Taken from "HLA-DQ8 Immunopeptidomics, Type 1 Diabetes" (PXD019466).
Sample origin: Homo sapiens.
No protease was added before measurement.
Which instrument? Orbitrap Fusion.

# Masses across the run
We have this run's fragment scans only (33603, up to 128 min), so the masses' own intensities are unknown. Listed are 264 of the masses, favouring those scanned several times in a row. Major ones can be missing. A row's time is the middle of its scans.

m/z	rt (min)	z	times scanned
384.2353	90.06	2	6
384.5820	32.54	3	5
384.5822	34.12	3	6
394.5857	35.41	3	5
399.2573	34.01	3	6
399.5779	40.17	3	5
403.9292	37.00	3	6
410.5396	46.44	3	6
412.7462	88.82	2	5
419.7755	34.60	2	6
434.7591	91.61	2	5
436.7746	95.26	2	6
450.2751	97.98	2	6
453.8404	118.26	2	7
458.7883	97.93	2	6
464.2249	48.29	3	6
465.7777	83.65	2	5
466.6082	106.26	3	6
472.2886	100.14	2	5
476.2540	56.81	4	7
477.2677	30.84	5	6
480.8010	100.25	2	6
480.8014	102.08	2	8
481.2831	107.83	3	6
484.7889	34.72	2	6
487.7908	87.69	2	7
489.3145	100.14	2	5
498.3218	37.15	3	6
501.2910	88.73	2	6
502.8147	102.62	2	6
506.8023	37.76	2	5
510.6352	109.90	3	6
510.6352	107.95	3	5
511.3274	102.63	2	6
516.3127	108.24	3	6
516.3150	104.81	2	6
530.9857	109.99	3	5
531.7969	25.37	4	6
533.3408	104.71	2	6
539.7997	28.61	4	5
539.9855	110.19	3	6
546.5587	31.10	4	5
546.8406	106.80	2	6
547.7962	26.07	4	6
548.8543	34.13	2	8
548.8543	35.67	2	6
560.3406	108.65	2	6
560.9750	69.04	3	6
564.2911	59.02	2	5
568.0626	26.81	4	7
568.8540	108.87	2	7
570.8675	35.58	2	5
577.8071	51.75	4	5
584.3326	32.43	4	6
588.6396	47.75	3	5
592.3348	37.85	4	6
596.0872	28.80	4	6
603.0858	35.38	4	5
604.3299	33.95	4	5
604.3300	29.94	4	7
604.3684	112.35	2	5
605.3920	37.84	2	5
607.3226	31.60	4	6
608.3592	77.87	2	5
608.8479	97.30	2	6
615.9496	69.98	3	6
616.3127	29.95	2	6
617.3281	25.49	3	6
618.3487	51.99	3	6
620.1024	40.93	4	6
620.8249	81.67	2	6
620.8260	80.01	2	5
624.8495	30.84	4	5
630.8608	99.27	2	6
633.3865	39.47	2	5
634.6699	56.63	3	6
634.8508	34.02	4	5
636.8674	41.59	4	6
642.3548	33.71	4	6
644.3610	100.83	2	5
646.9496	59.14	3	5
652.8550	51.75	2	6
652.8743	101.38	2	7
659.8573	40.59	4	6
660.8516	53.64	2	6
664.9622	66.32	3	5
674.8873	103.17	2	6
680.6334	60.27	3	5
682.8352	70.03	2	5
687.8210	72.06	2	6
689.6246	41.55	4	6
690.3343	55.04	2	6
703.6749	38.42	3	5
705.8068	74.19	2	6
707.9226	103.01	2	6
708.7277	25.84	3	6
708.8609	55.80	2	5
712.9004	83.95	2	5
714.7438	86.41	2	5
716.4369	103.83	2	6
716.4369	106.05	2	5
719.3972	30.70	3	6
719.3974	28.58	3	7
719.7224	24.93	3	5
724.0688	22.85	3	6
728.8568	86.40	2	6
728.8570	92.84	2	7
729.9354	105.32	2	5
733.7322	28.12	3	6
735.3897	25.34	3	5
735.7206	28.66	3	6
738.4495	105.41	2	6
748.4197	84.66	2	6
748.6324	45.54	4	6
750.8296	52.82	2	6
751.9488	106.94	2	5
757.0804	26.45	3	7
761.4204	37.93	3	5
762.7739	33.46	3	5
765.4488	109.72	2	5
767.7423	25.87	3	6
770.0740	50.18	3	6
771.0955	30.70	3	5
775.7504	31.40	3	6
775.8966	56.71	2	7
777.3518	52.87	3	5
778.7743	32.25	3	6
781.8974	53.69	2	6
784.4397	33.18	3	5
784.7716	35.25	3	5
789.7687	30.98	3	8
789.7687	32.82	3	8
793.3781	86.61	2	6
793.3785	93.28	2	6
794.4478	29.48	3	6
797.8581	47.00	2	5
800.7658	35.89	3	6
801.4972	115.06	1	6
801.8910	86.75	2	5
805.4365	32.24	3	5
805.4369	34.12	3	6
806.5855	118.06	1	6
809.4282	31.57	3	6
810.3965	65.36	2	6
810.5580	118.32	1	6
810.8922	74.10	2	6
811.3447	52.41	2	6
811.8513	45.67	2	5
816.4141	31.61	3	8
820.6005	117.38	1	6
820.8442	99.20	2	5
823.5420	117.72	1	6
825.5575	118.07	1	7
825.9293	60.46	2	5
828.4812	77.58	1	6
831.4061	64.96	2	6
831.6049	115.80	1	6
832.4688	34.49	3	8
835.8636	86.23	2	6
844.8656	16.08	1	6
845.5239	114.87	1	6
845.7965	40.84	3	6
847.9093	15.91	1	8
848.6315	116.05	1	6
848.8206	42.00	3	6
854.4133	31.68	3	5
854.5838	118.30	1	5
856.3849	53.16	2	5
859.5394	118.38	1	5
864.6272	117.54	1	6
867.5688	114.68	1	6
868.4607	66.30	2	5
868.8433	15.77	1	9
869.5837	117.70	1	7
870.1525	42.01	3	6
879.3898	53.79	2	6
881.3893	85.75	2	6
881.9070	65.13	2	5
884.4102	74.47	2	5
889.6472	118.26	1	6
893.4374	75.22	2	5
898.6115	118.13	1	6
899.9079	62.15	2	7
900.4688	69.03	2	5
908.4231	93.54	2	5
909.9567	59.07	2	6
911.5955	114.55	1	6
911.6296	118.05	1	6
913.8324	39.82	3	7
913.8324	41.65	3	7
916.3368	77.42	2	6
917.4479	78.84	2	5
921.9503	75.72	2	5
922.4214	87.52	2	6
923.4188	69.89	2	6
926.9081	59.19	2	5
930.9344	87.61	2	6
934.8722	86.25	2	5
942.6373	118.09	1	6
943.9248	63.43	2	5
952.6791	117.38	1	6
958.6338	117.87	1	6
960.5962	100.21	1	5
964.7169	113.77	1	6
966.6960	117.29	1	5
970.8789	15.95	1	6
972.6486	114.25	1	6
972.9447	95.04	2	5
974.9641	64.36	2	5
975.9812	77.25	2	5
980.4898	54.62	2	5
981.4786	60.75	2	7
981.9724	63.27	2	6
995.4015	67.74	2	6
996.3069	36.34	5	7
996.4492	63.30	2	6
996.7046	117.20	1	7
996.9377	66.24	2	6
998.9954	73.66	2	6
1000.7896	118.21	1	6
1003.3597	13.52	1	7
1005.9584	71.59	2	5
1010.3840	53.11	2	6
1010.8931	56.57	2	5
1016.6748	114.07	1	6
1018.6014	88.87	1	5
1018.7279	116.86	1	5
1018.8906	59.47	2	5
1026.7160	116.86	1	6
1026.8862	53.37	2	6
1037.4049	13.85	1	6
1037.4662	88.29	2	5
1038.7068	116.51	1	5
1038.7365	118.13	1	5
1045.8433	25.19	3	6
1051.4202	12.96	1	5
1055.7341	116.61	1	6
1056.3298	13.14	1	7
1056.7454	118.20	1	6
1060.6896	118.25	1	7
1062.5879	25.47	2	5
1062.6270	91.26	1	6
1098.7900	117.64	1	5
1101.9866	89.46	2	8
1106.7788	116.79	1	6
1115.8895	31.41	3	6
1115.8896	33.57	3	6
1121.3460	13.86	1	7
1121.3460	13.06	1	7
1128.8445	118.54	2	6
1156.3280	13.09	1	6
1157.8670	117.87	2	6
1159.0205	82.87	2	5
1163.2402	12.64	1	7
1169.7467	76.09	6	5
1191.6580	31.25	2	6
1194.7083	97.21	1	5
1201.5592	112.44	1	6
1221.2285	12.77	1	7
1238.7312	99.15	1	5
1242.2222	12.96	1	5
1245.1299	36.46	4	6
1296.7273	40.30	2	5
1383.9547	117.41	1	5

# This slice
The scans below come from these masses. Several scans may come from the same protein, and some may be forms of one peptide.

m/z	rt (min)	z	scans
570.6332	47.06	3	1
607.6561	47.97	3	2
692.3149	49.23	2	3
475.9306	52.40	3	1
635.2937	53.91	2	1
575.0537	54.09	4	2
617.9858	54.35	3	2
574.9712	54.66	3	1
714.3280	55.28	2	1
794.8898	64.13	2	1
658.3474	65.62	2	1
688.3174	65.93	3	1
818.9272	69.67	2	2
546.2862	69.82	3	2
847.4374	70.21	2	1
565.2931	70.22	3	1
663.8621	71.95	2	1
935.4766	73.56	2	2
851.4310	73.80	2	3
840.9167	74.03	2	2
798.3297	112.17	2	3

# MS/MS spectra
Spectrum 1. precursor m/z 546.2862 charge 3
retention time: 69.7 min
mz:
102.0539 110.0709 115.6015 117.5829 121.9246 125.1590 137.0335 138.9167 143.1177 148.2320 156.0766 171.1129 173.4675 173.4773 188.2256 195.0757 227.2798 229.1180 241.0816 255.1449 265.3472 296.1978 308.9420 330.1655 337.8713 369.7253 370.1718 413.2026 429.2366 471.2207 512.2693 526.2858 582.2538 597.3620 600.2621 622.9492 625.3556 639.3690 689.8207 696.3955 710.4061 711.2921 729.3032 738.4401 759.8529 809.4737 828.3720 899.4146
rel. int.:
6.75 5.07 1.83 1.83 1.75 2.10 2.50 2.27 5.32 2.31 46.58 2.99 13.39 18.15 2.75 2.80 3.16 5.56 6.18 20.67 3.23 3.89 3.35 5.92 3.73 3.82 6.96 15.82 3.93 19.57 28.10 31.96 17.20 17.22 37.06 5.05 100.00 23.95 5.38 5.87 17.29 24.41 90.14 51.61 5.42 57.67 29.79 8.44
Explained peaks: 156.0766 y1; 255.1449 y2; 370.1718 y3; 471.2207 y4; 600.2621 y5; 729.3032 y6; 828.3720 y7; 899.4146 y8; 296.1978 b3; 512.2693 b5; 625.3556 b6; 738.4401 b7; 809.4737 b8; 582.2538 y5-H2O; 711.2921 y6-H2O; 597.3620 a6; 143.1177 internal AV-CO; 171.1129 internal AV; 229.1180 internal VE; 330.1655 internal SEI; 413.2026 internal PVSE; 429.2366 internal VSEI; 526.2858 internal PVSEI; 639.3690 internal PVSEII; 102.0539 immonium E; 110.0709 immonium H
Call: VPVSEIIAVEETDVH - secure

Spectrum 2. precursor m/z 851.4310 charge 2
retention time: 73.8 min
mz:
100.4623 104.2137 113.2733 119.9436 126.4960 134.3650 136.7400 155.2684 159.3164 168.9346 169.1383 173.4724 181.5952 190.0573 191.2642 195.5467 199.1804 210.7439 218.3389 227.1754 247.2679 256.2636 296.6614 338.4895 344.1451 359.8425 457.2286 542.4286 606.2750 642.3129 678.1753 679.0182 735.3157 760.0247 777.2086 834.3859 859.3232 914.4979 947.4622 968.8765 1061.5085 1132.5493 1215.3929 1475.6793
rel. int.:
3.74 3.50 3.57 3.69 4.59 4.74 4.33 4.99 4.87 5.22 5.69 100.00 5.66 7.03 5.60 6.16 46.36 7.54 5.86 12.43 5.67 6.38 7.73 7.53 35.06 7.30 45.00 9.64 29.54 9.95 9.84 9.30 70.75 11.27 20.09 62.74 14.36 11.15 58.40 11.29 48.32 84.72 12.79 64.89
Explained peaks: 606.2750 y5; 735.3157 y6; 834.3859 y7; 947.4622 y8; 1061.5085 y9; 1132.5493 y10; 1475.6793 y13; 227.1754 b2; 457.2286 b4; 199.1804 a2; 344.1451 internal IDD
Call: IIDDLANLVENTDEK - secure

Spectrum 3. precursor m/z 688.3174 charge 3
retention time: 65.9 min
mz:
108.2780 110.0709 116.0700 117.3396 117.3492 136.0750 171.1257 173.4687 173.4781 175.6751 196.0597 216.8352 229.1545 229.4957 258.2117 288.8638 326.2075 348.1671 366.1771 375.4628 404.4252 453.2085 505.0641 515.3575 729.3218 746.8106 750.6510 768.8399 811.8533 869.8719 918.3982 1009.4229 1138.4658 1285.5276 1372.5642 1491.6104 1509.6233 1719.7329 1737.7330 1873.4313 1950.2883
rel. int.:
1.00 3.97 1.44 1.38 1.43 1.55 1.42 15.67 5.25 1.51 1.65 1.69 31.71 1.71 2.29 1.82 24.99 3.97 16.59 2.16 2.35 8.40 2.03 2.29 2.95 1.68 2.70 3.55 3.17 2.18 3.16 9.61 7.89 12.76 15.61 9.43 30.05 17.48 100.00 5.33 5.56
Explained peaks: 229.1545 y2; 326.2075 y3; 366.1771 b3; 453.2085 b4; 729.3218 b6; 811.8533 b14^2+; 1737.7330 b15; 348.1671 b3-H2O; 1719.7329 b15-H2O; 110.0709 immonium H
Call: DIHSFEGTFTREDSDPPI - probable

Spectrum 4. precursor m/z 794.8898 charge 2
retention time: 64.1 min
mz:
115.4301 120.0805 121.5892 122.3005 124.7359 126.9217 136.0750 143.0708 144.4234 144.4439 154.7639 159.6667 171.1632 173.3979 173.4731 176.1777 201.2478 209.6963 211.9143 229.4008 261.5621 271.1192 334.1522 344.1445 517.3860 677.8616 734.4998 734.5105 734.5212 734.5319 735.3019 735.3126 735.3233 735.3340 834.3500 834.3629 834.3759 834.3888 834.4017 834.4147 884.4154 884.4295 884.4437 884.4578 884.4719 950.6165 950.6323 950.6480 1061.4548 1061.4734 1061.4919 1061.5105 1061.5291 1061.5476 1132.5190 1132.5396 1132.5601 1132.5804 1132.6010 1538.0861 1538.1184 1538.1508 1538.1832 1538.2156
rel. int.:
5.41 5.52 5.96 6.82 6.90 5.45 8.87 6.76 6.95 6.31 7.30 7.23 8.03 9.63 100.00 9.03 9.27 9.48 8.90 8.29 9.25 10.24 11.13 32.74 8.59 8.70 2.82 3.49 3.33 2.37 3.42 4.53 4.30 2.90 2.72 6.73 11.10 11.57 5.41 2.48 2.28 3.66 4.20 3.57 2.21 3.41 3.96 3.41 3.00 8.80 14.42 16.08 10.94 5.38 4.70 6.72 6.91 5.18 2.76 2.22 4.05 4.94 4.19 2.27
Relative to scan 2, the neutral mass is about 113.08 Da lighter. The peaks in common include that scan's y6, y7, y9 and y10. Shifted by that mass: scan 2's b4 to 344.1445 (b3 here).
Explained peaks: 735.3126 y6; 834.3888 y7; 1061.5105 y9; 1132.5396 y10; 344.1445 b3
Call: IDDLANLVENTDEK - probable

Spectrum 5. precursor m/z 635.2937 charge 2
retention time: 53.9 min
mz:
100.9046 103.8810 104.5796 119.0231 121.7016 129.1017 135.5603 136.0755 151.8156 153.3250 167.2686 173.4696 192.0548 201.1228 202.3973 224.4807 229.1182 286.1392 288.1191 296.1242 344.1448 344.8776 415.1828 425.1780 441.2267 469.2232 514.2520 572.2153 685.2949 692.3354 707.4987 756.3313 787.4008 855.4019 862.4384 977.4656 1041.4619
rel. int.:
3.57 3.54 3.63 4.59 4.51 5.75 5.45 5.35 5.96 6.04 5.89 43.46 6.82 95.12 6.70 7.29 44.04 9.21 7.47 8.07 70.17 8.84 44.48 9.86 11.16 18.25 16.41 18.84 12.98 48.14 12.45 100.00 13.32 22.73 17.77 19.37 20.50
Explained peaks: 288.1191 y3; 425.1780 y4; 572.2153 y5; 685.2949 y6; 756.3313 y7; 855.4019 y8; 1041.4619 y10; 229.1182 b2; 344.1448 b3; 415.1828 b4; 514.2520 b5; 692.3354 y7-CH4SO; 862.4384 y9-CH4SO; 977.4656 y10-CH4SO; 201.1228 a2; 286.1392 internal DAV; 469.2232 internal ALM(+15.99)H
Call: DLDAVALM(+15.99)HPDG - secure

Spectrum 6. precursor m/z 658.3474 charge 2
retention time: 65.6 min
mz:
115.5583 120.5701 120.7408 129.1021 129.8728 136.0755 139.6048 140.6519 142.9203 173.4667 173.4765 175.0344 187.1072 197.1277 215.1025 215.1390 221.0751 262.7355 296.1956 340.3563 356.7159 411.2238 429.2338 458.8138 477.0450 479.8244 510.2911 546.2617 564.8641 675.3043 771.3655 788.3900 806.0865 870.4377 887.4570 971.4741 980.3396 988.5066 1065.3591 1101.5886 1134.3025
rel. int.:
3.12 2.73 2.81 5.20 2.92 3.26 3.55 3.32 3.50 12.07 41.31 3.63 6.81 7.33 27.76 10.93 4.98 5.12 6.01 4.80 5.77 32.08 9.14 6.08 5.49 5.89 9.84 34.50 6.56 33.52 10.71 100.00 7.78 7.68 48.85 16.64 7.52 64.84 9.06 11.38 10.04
Explained peaks: 546.2617 y5; 675.3043 y6; 788.3900 y7; 887.4570 y8; 988.5066 y9; 1101.5886 y10; 215.1025 b2; 429.2338 b4; 771.3655 y7-NH3; 870.4377 y8-NH3; 971.4741 y9-NH3; 411.2238 b4-H2O; 510.2911 b5-H2O; 187.1072 a2; 197.1277 internal IT-H2O; 215.1390 internal IT
Call: DVITVIEGRAEN - secure

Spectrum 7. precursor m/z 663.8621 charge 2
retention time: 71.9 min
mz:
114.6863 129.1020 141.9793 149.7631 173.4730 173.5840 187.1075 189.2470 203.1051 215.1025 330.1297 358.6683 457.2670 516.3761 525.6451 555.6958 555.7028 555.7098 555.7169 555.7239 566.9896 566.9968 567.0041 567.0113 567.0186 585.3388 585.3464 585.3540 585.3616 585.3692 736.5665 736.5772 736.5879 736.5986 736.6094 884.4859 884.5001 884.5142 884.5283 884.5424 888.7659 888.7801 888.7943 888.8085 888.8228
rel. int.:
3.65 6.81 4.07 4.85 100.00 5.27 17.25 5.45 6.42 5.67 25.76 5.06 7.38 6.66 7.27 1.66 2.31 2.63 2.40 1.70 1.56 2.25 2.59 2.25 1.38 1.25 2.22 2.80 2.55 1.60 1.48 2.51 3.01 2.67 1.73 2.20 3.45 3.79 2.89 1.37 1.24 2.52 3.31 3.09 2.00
Explained peaks: 457.2670 y4; 585.3616 y5; 884.5142 y8; 215.1025 b2; 330.1297 b3; 187.1075 a2
Call: DVDLAEVKPLVE - favoured

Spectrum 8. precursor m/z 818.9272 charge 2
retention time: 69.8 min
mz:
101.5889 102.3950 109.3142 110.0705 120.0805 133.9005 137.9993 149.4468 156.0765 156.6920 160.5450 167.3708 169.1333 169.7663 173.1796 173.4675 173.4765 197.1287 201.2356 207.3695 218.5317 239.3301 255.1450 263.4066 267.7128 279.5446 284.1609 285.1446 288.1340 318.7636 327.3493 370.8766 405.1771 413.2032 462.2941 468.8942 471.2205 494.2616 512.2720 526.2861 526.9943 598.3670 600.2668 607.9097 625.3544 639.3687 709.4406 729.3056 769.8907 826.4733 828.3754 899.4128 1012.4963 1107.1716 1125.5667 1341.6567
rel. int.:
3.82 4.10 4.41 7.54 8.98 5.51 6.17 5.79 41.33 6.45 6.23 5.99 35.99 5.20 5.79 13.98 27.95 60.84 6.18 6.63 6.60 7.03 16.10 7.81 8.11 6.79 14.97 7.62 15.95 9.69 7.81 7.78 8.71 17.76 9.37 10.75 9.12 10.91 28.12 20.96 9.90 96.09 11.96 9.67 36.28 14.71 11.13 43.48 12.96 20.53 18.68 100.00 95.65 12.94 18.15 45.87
Same neutral mass as scan 1, in a different charge state and at about the same time. Recurring here: scan 1's b6, y1, y2, y4, y5, y6, y7 and y8.
Explained peaks: 156.0765 y1; 255.1450 y2; 471.2205 y4; 600.2668 y5; 729.3056 y6; 828.3754 y7; 899.4128 y8; 1012.4963 y9; 1341.6567 y12; 197.1287 b2; 512.2720 b5; 625.3544 b6; 494.2616 b5-H2O; 169.1333 a2; 284.1609 internal PVS; 413.2032 internal PVSE; 526.2861 internal PVSEI; 639.3687 internal PVSEII; 110.0705 immonium H
Call: VPVSEIIAVEETDVH - secure

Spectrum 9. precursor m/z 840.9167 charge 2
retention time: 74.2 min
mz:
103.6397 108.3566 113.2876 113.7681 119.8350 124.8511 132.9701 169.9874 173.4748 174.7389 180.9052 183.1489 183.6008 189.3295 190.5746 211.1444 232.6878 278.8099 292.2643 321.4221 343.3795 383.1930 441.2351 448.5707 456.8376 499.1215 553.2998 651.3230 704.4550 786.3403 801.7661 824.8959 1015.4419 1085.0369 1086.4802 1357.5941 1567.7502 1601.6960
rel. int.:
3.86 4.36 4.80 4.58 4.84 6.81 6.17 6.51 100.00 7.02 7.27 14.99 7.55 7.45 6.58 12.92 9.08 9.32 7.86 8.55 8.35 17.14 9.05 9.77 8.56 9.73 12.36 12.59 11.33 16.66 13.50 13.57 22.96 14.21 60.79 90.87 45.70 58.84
Explained peaks: 786.3403 y6; 1015.4419 y8; 1086.4802 y9; 1357.5941 y12; 1567.7502 y14; 211.1444 b2; 183.1489 a2; 383.1930 internal PIGD; 553.2998 internal PIGDVA
Call: LPIGDVATQYFADRD - probable

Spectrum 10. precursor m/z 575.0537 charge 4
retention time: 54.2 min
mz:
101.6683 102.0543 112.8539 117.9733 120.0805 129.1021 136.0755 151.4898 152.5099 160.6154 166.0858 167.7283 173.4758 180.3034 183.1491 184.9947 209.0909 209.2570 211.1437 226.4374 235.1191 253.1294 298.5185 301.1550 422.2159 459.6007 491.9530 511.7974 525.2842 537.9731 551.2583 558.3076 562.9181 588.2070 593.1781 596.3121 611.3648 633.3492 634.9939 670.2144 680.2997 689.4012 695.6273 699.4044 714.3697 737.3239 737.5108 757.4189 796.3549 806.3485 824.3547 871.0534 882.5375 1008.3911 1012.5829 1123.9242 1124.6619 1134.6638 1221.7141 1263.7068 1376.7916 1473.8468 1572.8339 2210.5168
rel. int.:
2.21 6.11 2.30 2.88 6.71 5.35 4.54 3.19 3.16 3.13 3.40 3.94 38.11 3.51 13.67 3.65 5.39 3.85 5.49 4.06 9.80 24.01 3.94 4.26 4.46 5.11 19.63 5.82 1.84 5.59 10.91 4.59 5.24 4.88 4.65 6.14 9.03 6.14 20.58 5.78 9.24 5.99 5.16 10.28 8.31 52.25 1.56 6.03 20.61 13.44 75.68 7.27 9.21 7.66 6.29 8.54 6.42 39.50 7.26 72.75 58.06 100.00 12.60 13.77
Explained peaks: 253.1294 y2; 1134.6638 y9; 1263.7068 y10; 1376.7916 y11; 459.6007 y11^3+; 1473.8468 y12; 491.9530 y12^3+; 209.0909 b2; 422.2159 b4; 551.2583 b5; 680.2997 b6; 737.3239 b7; 824.3547 b8; 235.1191 y2-H2O; 806.3485 b8-H2O; 796.3549 a8; 183.1491 internal PL-CO; 211.1437 internal PL; 102.0543 immonium E
Call: (-17.03)-QPGREEGSPLELERLKLEPH - secure

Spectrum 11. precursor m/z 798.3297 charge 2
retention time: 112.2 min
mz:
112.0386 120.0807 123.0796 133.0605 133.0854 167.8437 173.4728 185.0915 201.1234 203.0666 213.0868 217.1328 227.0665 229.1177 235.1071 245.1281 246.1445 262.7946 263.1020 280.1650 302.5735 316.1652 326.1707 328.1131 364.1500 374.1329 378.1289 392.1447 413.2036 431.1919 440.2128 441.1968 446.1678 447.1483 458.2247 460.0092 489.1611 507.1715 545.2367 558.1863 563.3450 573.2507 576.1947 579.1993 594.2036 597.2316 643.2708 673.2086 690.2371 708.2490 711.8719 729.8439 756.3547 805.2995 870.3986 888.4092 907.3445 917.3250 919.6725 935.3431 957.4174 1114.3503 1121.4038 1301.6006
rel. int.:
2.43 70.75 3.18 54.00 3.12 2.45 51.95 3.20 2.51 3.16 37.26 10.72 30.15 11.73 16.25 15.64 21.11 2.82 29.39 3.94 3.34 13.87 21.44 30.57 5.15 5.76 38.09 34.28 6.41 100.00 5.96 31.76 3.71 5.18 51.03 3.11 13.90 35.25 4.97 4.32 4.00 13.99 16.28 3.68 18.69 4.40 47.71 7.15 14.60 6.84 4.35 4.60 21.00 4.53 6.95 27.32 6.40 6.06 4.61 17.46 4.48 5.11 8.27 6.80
Explained peaks: 133.0605 y1; 246.1445 y2; 458.2247 y4; 573.2507 y5; 888.4092 y8; 392.1447 b3; 507.1715 b4; 594.2036 b5; 708.2490 b6; 805.2995 b7; 229.1177 y2-NH3; 440.2128 y4-H2O; 441.1968 y4-NH3; 870.3986 y8-H2O; 227.0665 b2-H2O; 374.1329 b3-H2O; 489.1611 b4-H2O; 576.1947 b5-H2O; 690.2371 b6-H2O; 935.3431 b8-NH3; 1121.4038 b10-NH3; 364.1500 a3; 185.0915 internal DP-CO; 203.0666 internal DS; 213.0868 internal DP; 217.1328 internal PF-CO; 235.1071 internal DF-CO; 245.1281 internal PF; 263.1020 internal DF; 316.1652 internal PFA; 326.1707 internal PDL; 328.1131 internal DPD; 378.1289 internal DFD; 431.1919 internal PFAD; 643.2708 internal PFADPD; 120.0807 immonium F
Call: (+42.01)-SDFDSNPFADPDLN - secure

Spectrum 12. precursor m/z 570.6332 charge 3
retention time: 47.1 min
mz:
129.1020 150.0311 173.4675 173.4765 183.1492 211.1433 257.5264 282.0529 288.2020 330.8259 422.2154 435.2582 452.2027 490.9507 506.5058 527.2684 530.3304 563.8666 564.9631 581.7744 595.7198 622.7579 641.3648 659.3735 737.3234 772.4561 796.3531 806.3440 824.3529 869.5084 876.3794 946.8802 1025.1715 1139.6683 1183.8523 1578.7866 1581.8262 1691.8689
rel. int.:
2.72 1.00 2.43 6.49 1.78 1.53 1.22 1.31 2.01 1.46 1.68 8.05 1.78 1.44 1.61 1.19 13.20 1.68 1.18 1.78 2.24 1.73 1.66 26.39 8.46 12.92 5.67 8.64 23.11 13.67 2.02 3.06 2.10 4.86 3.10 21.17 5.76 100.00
Explained peaks: 288.2020 y2; 530.3304 y4; 659.3735 y5; 772.4561 y6; 869.5084 y7; 435.2582 y7^2+; 1581.8262 y14; 1578.7866 b14; 641.3648 y5-H2O; 422.2154 b4-NH3; 737.3234 b7-NH3; 824.3529 b8-NH3; 581.7744 b11-H2O^2+; 183.1492 internal PL-CO; 211.1433 internal PL
Call: QPGREEGSPLELERL - secure

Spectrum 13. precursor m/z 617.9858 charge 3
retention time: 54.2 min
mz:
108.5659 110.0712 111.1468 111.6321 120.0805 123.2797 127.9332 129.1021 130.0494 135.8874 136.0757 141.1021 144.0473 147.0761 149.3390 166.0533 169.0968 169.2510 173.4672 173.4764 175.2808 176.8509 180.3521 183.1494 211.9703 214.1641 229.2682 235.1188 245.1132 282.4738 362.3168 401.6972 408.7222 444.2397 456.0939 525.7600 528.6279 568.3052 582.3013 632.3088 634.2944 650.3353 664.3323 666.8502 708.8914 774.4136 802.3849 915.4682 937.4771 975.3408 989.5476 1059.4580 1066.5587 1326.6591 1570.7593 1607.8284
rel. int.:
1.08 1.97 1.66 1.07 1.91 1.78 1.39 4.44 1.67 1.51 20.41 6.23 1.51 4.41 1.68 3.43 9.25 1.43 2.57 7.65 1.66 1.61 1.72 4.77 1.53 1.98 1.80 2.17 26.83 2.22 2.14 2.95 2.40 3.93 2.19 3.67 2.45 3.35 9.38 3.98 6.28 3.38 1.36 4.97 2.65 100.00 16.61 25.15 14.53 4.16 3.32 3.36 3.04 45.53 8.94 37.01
Explained peaks: 245.1132 y2; 774.4136 y6; 937.4771 y7; 1570.7593 y13; 169.0968 b2; 802.3849 b8; 401.6972 b8^2+; 915.4682 b9; 1607.8284 b14; 130.0494 y1-H2O; 141.1021 a2; 235.1188 internal PH; 634.2944 internal PHDGNL; 110.0712 immonium H; 136.0757 immonium Y
Call: APIPHDGNLYPRLYPE - probable

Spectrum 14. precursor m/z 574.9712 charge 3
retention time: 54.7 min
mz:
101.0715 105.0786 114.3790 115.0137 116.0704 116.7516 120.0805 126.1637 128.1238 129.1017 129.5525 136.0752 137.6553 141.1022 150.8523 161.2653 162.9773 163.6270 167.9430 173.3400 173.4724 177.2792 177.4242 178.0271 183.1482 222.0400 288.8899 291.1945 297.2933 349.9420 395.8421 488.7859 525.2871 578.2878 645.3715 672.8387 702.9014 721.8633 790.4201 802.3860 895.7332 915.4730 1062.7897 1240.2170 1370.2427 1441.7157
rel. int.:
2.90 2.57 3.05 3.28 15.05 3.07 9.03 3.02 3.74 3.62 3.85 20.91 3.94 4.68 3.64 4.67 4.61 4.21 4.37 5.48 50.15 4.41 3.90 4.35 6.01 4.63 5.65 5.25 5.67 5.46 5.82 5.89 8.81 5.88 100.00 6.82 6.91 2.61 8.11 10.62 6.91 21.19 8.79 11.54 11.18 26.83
Against scan 13, the neutral mass is about 129.04 Da lighter. Shared peaks include that scan's b8 and b9. Moved by the same mass: scan 13's y2 to 116.0704 (y1 here), y6 to 645.3715 (y5 here), y13 to 1441.7157 (y12 here).
Explained peaks: 116.0704 y1; 645.3715 y5; 672.8387 y11^2+; 1441.7157 y12; 802.3860 b8; 915.4730 b9; 141.1022 a2; 136.0752 immonium Y
Call: APIPHDGNLYPRLYP - probable

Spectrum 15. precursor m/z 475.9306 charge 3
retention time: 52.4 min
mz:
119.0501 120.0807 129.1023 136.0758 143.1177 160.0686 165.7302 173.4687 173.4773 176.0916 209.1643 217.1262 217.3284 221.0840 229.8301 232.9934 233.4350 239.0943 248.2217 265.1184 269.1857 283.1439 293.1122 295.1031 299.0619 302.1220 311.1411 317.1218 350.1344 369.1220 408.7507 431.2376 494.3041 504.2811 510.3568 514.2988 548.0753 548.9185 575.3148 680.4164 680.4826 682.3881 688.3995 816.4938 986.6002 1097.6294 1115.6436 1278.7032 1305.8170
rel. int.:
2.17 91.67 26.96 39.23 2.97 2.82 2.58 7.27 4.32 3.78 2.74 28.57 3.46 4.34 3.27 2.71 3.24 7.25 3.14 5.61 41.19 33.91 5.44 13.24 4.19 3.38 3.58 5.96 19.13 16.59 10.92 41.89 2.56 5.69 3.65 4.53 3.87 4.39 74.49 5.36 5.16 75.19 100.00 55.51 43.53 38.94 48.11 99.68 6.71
Explained peaks: 504.2811 y4; 575.3148 y5; 688.3995 y6; 816.4938 y7; 408.7507 y7^2+; 986.6002 y9; 1115.6436 y10; 1278.7032 y11; 311.1411 b2; 1097.6294 y10-H2O; 283.1439 a2; 265.1184 internal YE-CO; 293.1122 internal YE; 350.1344 internal YEG; 120.0807 immonium F; 136.0758 immonium Y
Call: FYEGLKIARESL - secure

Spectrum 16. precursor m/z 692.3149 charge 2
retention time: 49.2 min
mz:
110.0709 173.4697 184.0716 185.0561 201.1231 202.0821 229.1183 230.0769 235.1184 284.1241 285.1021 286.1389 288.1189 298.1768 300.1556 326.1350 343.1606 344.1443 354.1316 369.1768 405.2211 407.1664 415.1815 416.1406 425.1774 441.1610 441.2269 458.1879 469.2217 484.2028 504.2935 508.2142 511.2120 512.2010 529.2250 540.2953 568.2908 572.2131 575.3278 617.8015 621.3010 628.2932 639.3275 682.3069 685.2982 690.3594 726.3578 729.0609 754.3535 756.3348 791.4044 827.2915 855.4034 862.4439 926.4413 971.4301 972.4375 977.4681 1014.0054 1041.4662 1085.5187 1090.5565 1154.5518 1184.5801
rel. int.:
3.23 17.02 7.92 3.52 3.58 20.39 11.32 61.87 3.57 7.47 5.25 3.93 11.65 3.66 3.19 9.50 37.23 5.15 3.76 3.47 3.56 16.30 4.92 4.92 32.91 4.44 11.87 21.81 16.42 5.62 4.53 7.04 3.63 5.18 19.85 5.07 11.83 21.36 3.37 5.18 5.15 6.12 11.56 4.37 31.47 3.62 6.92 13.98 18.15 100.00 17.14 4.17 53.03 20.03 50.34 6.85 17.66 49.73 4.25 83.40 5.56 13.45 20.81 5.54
Relative to scan 5, the neutral mass is about 114.04 Da heavier. The peaks in common include scan 5's y3, y4, y5, y6, y7, y8 and y10. Shifted by that mass: that scan's b2 to 343.1606 (b3 here), b3 to 458.1879 (b4 here), b4 to 529.2250 (b5 here), b5 to 628.2932 (b6 here).
Explained peaks: 288.1189 y3; 425.1774 y4; 572.2131 y5; 685.2982 y6; 756.3348 y7; 855.4034 y8; 926.4413 y9; 1041.4662 y10; 1154.5518 y11; 230.0769 b2; 343.1606 b3; 458.1879 b4; 529.2250 b5; 628.2932 b6; 407.1664 y4-H2O; 508.2142 y5-CH4SO; 621.3010 y6-CH4SO; 791.4044 y8-CH4SO; 862.4439 y9-CH4SO; 977.4681 y10-CH4SO; 1090.5565 y11-CH4SO; 326.1350 b3-NH3; 441.1610 b4-NH3; 511.2120 b5-H2O; 512.2010 b5-NH3; 682.3069 b7-NH3; 202.0821 a2; 201.1231 internal DL-CO; 229.1183 internal DL; 235.1184 internal HP; 285.1021 internal M(+15.99)H; 286.1389 internal DAV; 300.1556 internal LDA; 344.1443 internal DLD; 415.1815 internal DLDA; 469.2217 internal ALM(+15.99)H; 110.0709 immonium H
Call: NDLDAVALM(+15.99)HPDG - secure

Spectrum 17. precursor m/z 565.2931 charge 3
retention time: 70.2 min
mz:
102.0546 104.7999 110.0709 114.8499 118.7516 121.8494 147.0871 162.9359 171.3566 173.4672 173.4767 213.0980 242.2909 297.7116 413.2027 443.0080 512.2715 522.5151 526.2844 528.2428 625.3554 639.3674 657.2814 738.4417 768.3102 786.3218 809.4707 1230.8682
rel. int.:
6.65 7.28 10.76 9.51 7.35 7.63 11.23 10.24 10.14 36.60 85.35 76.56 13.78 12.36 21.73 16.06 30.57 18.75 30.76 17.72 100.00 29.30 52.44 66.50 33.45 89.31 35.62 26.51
Against scan 8, this peptide measures about 57.02 Da heavier. Recurring here: that scan's b5 and b6. Moved by the same mass: that scan's y1 to 213.0980 (y2 here), y4 to 528.2428 (y5 here), y5 to 657.2814 (y6 here), y6 to 786.3218 (y7 here).
Explained peaks: 213.0980 y2; 528.2428 y5; 657.2814 y6; 786.3218 y7; 512.2715 b5; 625.3554 b6; 738.4417 b7; 809.4707 b8; 768.3102 y7-H2O; 413.2027 internal PVSE; 526.2844 internal PVSEI; 639.3674 internal PVSEII; 102.0546 immonium E; 110.0709 immonium H
Call: VPVSEIIAVEETDVHG - secure

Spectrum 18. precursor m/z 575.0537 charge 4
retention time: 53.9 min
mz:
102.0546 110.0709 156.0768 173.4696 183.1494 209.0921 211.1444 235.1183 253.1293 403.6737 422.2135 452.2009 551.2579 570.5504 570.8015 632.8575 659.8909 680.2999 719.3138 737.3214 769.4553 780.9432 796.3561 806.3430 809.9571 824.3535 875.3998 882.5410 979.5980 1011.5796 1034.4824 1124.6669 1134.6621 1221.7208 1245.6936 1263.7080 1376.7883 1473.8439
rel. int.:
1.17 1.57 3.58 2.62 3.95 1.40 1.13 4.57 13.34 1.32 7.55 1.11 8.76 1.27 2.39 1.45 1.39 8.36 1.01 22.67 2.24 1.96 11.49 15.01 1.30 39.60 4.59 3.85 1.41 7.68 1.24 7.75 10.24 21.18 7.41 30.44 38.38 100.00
Same precursor as scan 10 and at about the same time. Recurring here: that scan's b6, b7, b8, y2, y9, y10, y11 and y12.
Explained peaks: 156.0768 y1; 253.1293 y2; 1134.6621 y9; 1263.7080 y10; 1376.7883 y11; 1473.8439 y12; 780.9432 y13^2+; 209.0921 b2; 422.2135 b4; 551.2579 b5; 680.2999 b6; 737.3214 b7; 824.3535 b8; 1034.4824 b10; 235.1183 y2-H2O; 1245.6936 y10-H2O; 719.3138 b7-H2O; 806.3430 b8-H2O; 403.6737 b8-H2O^2+; 452.2009 b9-H2O^2+; 796.3561 a8; 570.5504 prec-H2O^4+; 570.8015 prec-NH3^4+; 183.1494 internal PL-CO; 211.1444 internal PL; 102.0546 immonium E; 110.0709 immonium H
Call: (-17.03)-QPGREEGSPLELERLKLEPH - secure

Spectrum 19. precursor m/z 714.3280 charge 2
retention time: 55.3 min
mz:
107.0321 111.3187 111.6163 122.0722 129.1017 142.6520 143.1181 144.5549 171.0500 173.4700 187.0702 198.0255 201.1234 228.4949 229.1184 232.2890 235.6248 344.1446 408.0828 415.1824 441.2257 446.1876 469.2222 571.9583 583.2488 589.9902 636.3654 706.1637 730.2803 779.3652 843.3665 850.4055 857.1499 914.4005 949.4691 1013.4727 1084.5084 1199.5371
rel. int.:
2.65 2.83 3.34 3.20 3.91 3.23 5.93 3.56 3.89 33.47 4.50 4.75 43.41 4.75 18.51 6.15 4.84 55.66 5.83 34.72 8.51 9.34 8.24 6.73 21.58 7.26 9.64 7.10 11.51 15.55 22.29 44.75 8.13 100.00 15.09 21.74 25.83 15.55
Compared with scan 5, this peptide measures about 158.07 Da heavier. Recurring here: that scan's b2, b3 and b4. Moved by the same mass: that scan's y3 to 446.1876 (y5 here), y4 to 583.2488 (y6 here), y5 to 730.2803 (y7 here), y6 to 843.3665 (y8 here), y7 to 914.4005 (y9 here).
Explained peaks: 446.1876 y5; 583.2488 y6; 730.2803 y7; 843.3665 y8; 914.4005 y9; 1013.4727 y10; 1084.5084 y11; 1199.5371 y12; 229.1184 b2; 344.1446 b3; 415.1824 b4; 779.3652 y8-CH4SO; 850.4055 y9-CH4SO; 949.4691 y10-CH4SO; 201.1234 a2; 187.0702 internal DA; 469.2222 internal ALM(+15.99)H
Call: DLDAVALM(+15.99)HPDGSA - secure

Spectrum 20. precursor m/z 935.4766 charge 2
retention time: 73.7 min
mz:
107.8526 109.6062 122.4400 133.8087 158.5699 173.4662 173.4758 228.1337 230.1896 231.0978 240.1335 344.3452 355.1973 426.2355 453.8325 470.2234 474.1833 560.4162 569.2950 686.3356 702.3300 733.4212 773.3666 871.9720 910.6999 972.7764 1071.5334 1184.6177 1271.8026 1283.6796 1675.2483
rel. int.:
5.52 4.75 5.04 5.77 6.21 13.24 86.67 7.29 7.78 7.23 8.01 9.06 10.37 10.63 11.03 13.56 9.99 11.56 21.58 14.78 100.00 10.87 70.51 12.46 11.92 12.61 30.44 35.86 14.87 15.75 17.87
Explained peaks: 702.3300 y6; 773.3666 y7; 1071.5334 y10; 1184.6177 y11; 1283.6796 y12; 228.1337 b2; 686.3356 b6; 231.0978 internal TE; 355.1973 internal PEK; 426.2355 internal APEK; 470.2234 internal PEKD; 474.1833 internal NTEE; 569.2950 internal PEKDV
Call: INTEEVINAIAPEKDVD - probable

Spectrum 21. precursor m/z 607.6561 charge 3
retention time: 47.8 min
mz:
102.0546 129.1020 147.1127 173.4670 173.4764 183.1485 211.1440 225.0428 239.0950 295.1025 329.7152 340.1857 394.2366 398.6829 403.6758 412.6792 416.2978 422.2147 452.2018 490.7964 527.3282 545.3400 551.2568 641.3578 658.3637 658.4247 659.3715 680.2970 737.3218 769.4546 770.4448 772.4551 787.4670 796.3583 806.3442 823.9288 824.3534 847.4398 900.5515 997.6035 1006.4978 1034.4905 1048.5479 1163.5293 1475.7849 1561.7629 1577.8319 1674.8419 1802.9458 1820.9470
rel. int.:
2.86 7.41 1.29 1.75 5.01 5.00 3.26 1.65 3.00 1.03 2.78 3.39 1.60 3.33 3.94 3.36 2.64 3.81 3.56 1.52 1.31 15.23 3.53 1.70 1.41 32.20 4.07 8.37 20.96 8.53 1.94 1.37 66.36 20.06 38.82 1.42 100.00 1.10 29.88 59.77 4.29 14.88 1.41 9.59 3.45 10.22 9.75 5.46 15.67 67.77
Relative to scan 10, the neutral mass is about 476.24 Da lighter. The peaks in common include scan 10's b4, b5, b6, b7 and b8. Moved by the same mass: that scan's y9 to 658.4247 (y5 here), y10 to 787.4670 (y6 here), y11 to 900.5515 (y7 here), y12 to 997.6035 (y8 here).
Explained peaks: 147.1127 y1; 416.2978 y3; 545.3400 y4; 658.4247 y5; 329.7152 y5^2+; 787.4670 y6; 394.2366 y6^2+; 900.5515 y7; 997.6035 y8; 422.2147 b4; 551.2568 b5; 680.2970 b6; 737.3218 b7; 824.3534 b8; 412.6792 b8^2+; 1034.4905 b10; 1163.5293 b11; 1561.7629 b14; 1674.8419 b15; 129.1020 y1-H2O; 527.3282 y4-H2O; 769.4546 y6-H2O; 770.4448 y6-NH3; 490.7964 y8-NH3^2+; 806.3442 b8-H2O; 403.6758 b8-H2O^2+; 452.2018 b9-H2O^2+; 796.3583 a8; 1006.4978 a10; 1820.9470 prec; 183.1485 internal PL-CO; 211.1440 internal PL; 340.1857 internal PLE; 102.0546 immonium E
Call: (-17.03)-QPGREEGSPLELERLK - secure

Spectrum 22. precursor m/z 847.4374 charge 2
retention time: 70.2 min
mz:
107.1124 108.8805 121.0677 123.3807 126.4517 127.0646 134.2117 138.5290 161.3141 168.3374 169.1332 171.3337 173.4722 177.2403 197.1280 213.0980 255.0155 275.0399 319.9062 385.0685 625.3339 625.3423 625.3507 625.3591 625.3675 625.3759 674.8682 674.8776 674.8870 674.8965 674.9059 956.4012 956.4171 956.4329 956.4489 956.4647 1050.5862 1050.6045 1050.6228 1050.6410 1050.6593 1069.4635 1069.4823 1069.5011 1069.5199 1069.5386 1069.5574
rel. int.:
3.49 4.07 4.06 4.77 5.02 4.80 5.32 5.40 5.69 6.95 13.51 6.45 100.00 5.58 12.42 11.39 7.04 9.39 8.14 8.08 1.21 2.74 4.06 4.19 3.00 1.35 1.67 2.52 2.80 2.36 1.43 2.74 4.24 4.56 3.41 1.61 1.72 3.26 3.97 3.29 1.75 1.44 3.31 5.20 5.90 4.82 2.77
Against scan 8, the neutral mass is about 57.02 Da heavier. Shared peaks include that scan's b2 and b6. Moved by the same mass: that scan's y1 to 213.0980 (y2 here), y8 to 956.4329 (y9 here), y9 to 1069.5199 (y10 here).
Explained peaks: 213.0980 y2; 956.4329 y9; 1069.5199 y10; 197.1280 b2; 625.3591 b6; 169.1332 a2
Call: VPVSEIIAVEETDVHG - probable

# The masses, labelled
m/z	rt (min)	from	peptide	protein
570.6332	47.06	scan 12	QPGREEGSPLELERL	SLC3A2
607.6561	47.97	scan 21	(-17.03)-QPGREEGSPLELERLK	SLC3A2
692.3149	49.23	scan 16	NDLDAVALM(+15.99)HPDG	GBA1
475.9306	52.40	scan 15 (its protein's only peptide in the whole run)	FYEGLKIARESL	SLC31A1 (rests on one peptide)
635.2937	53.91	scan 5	DLDAVALM(+15.99)HPDG	GBA1
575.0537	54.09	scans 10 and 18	(-17.03)-QPGREEGSPLELERLKLEPH	SLC3A2
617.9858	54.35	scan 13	APIPHDGNLYPRLYPE	SDCBP
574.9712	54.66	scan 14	APIPHDGNLYPRLYP	SDCBP
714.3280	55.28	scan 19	DLDAVALM(+15.99)HPDGSA	GBA1
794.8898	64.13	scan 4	IDDLANLVENTDEK	STX8
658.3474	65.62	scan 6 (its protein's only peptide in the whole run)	DVITVIEGRAEN	TNK2 (rests on one peptide)
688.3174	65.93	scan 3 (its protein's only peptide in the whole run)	DIHSFEGTFTREDSDPPI	ATP9B (rests on one peptide)
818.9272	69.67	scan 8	VPVSEIIAVEETDVH	CERK
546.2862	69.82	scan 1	VPVSEIIAVEETDVH	CERK
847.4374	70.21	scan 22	VPVSEIIAVEETDVHG	CERK
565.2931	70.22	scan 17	VPVSEIIAVEETDVHG	CERK
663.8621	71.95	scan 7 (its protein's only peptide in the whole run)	DVDLAEVKPLVE (uncertain)	NDRG1, if the peptide is right (rests on one peptide)
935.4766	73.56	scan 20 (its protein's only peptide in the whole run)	INTEEVINAIAPEKDVD	MTHFD1 (rests on one peptide)
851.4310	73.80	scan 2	IIDDLANLVENTDEK	STX8
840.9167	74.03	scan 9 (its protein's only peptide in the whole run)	LPIGDVATQYFADRD	CCT7 (rests on one peptide)
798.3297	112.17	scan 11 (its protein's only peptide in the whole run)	(+42.01)-SDFDSNPFADPDLN	SCAMP1 (rests on one peptide)

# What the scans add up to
- Scans 1, 8, 17 and 22: 2 peptides of Ceramide kinase (CERK, Q8TCT0). These scans cover residues 52-67 of its 537 residues.
- Scans 2 and 4: 2 peptides of Syntaxin-8 (STX8, Q9UNK0). These scans cover residues 182-196 of its 236 residues.
- Scans 5, 16 and 19: 3 peptides of Lysosomal acid glucosylceramidase (GBA1, P04062). These scans cover residues 481-495 of its 536 residues.
- Scans 10, 12, 18 and 21: 3 peptides of Amino acid transporter heavy chain SLC3A2 (SLC3A2, P08195). These scans cover residues 600-619 of its 630 residues.
- Scans 13 and 14: 2 peptides of Syntenin-1 (SDCBP, O00560). These scans cover residues 37-52 of its 298 residues.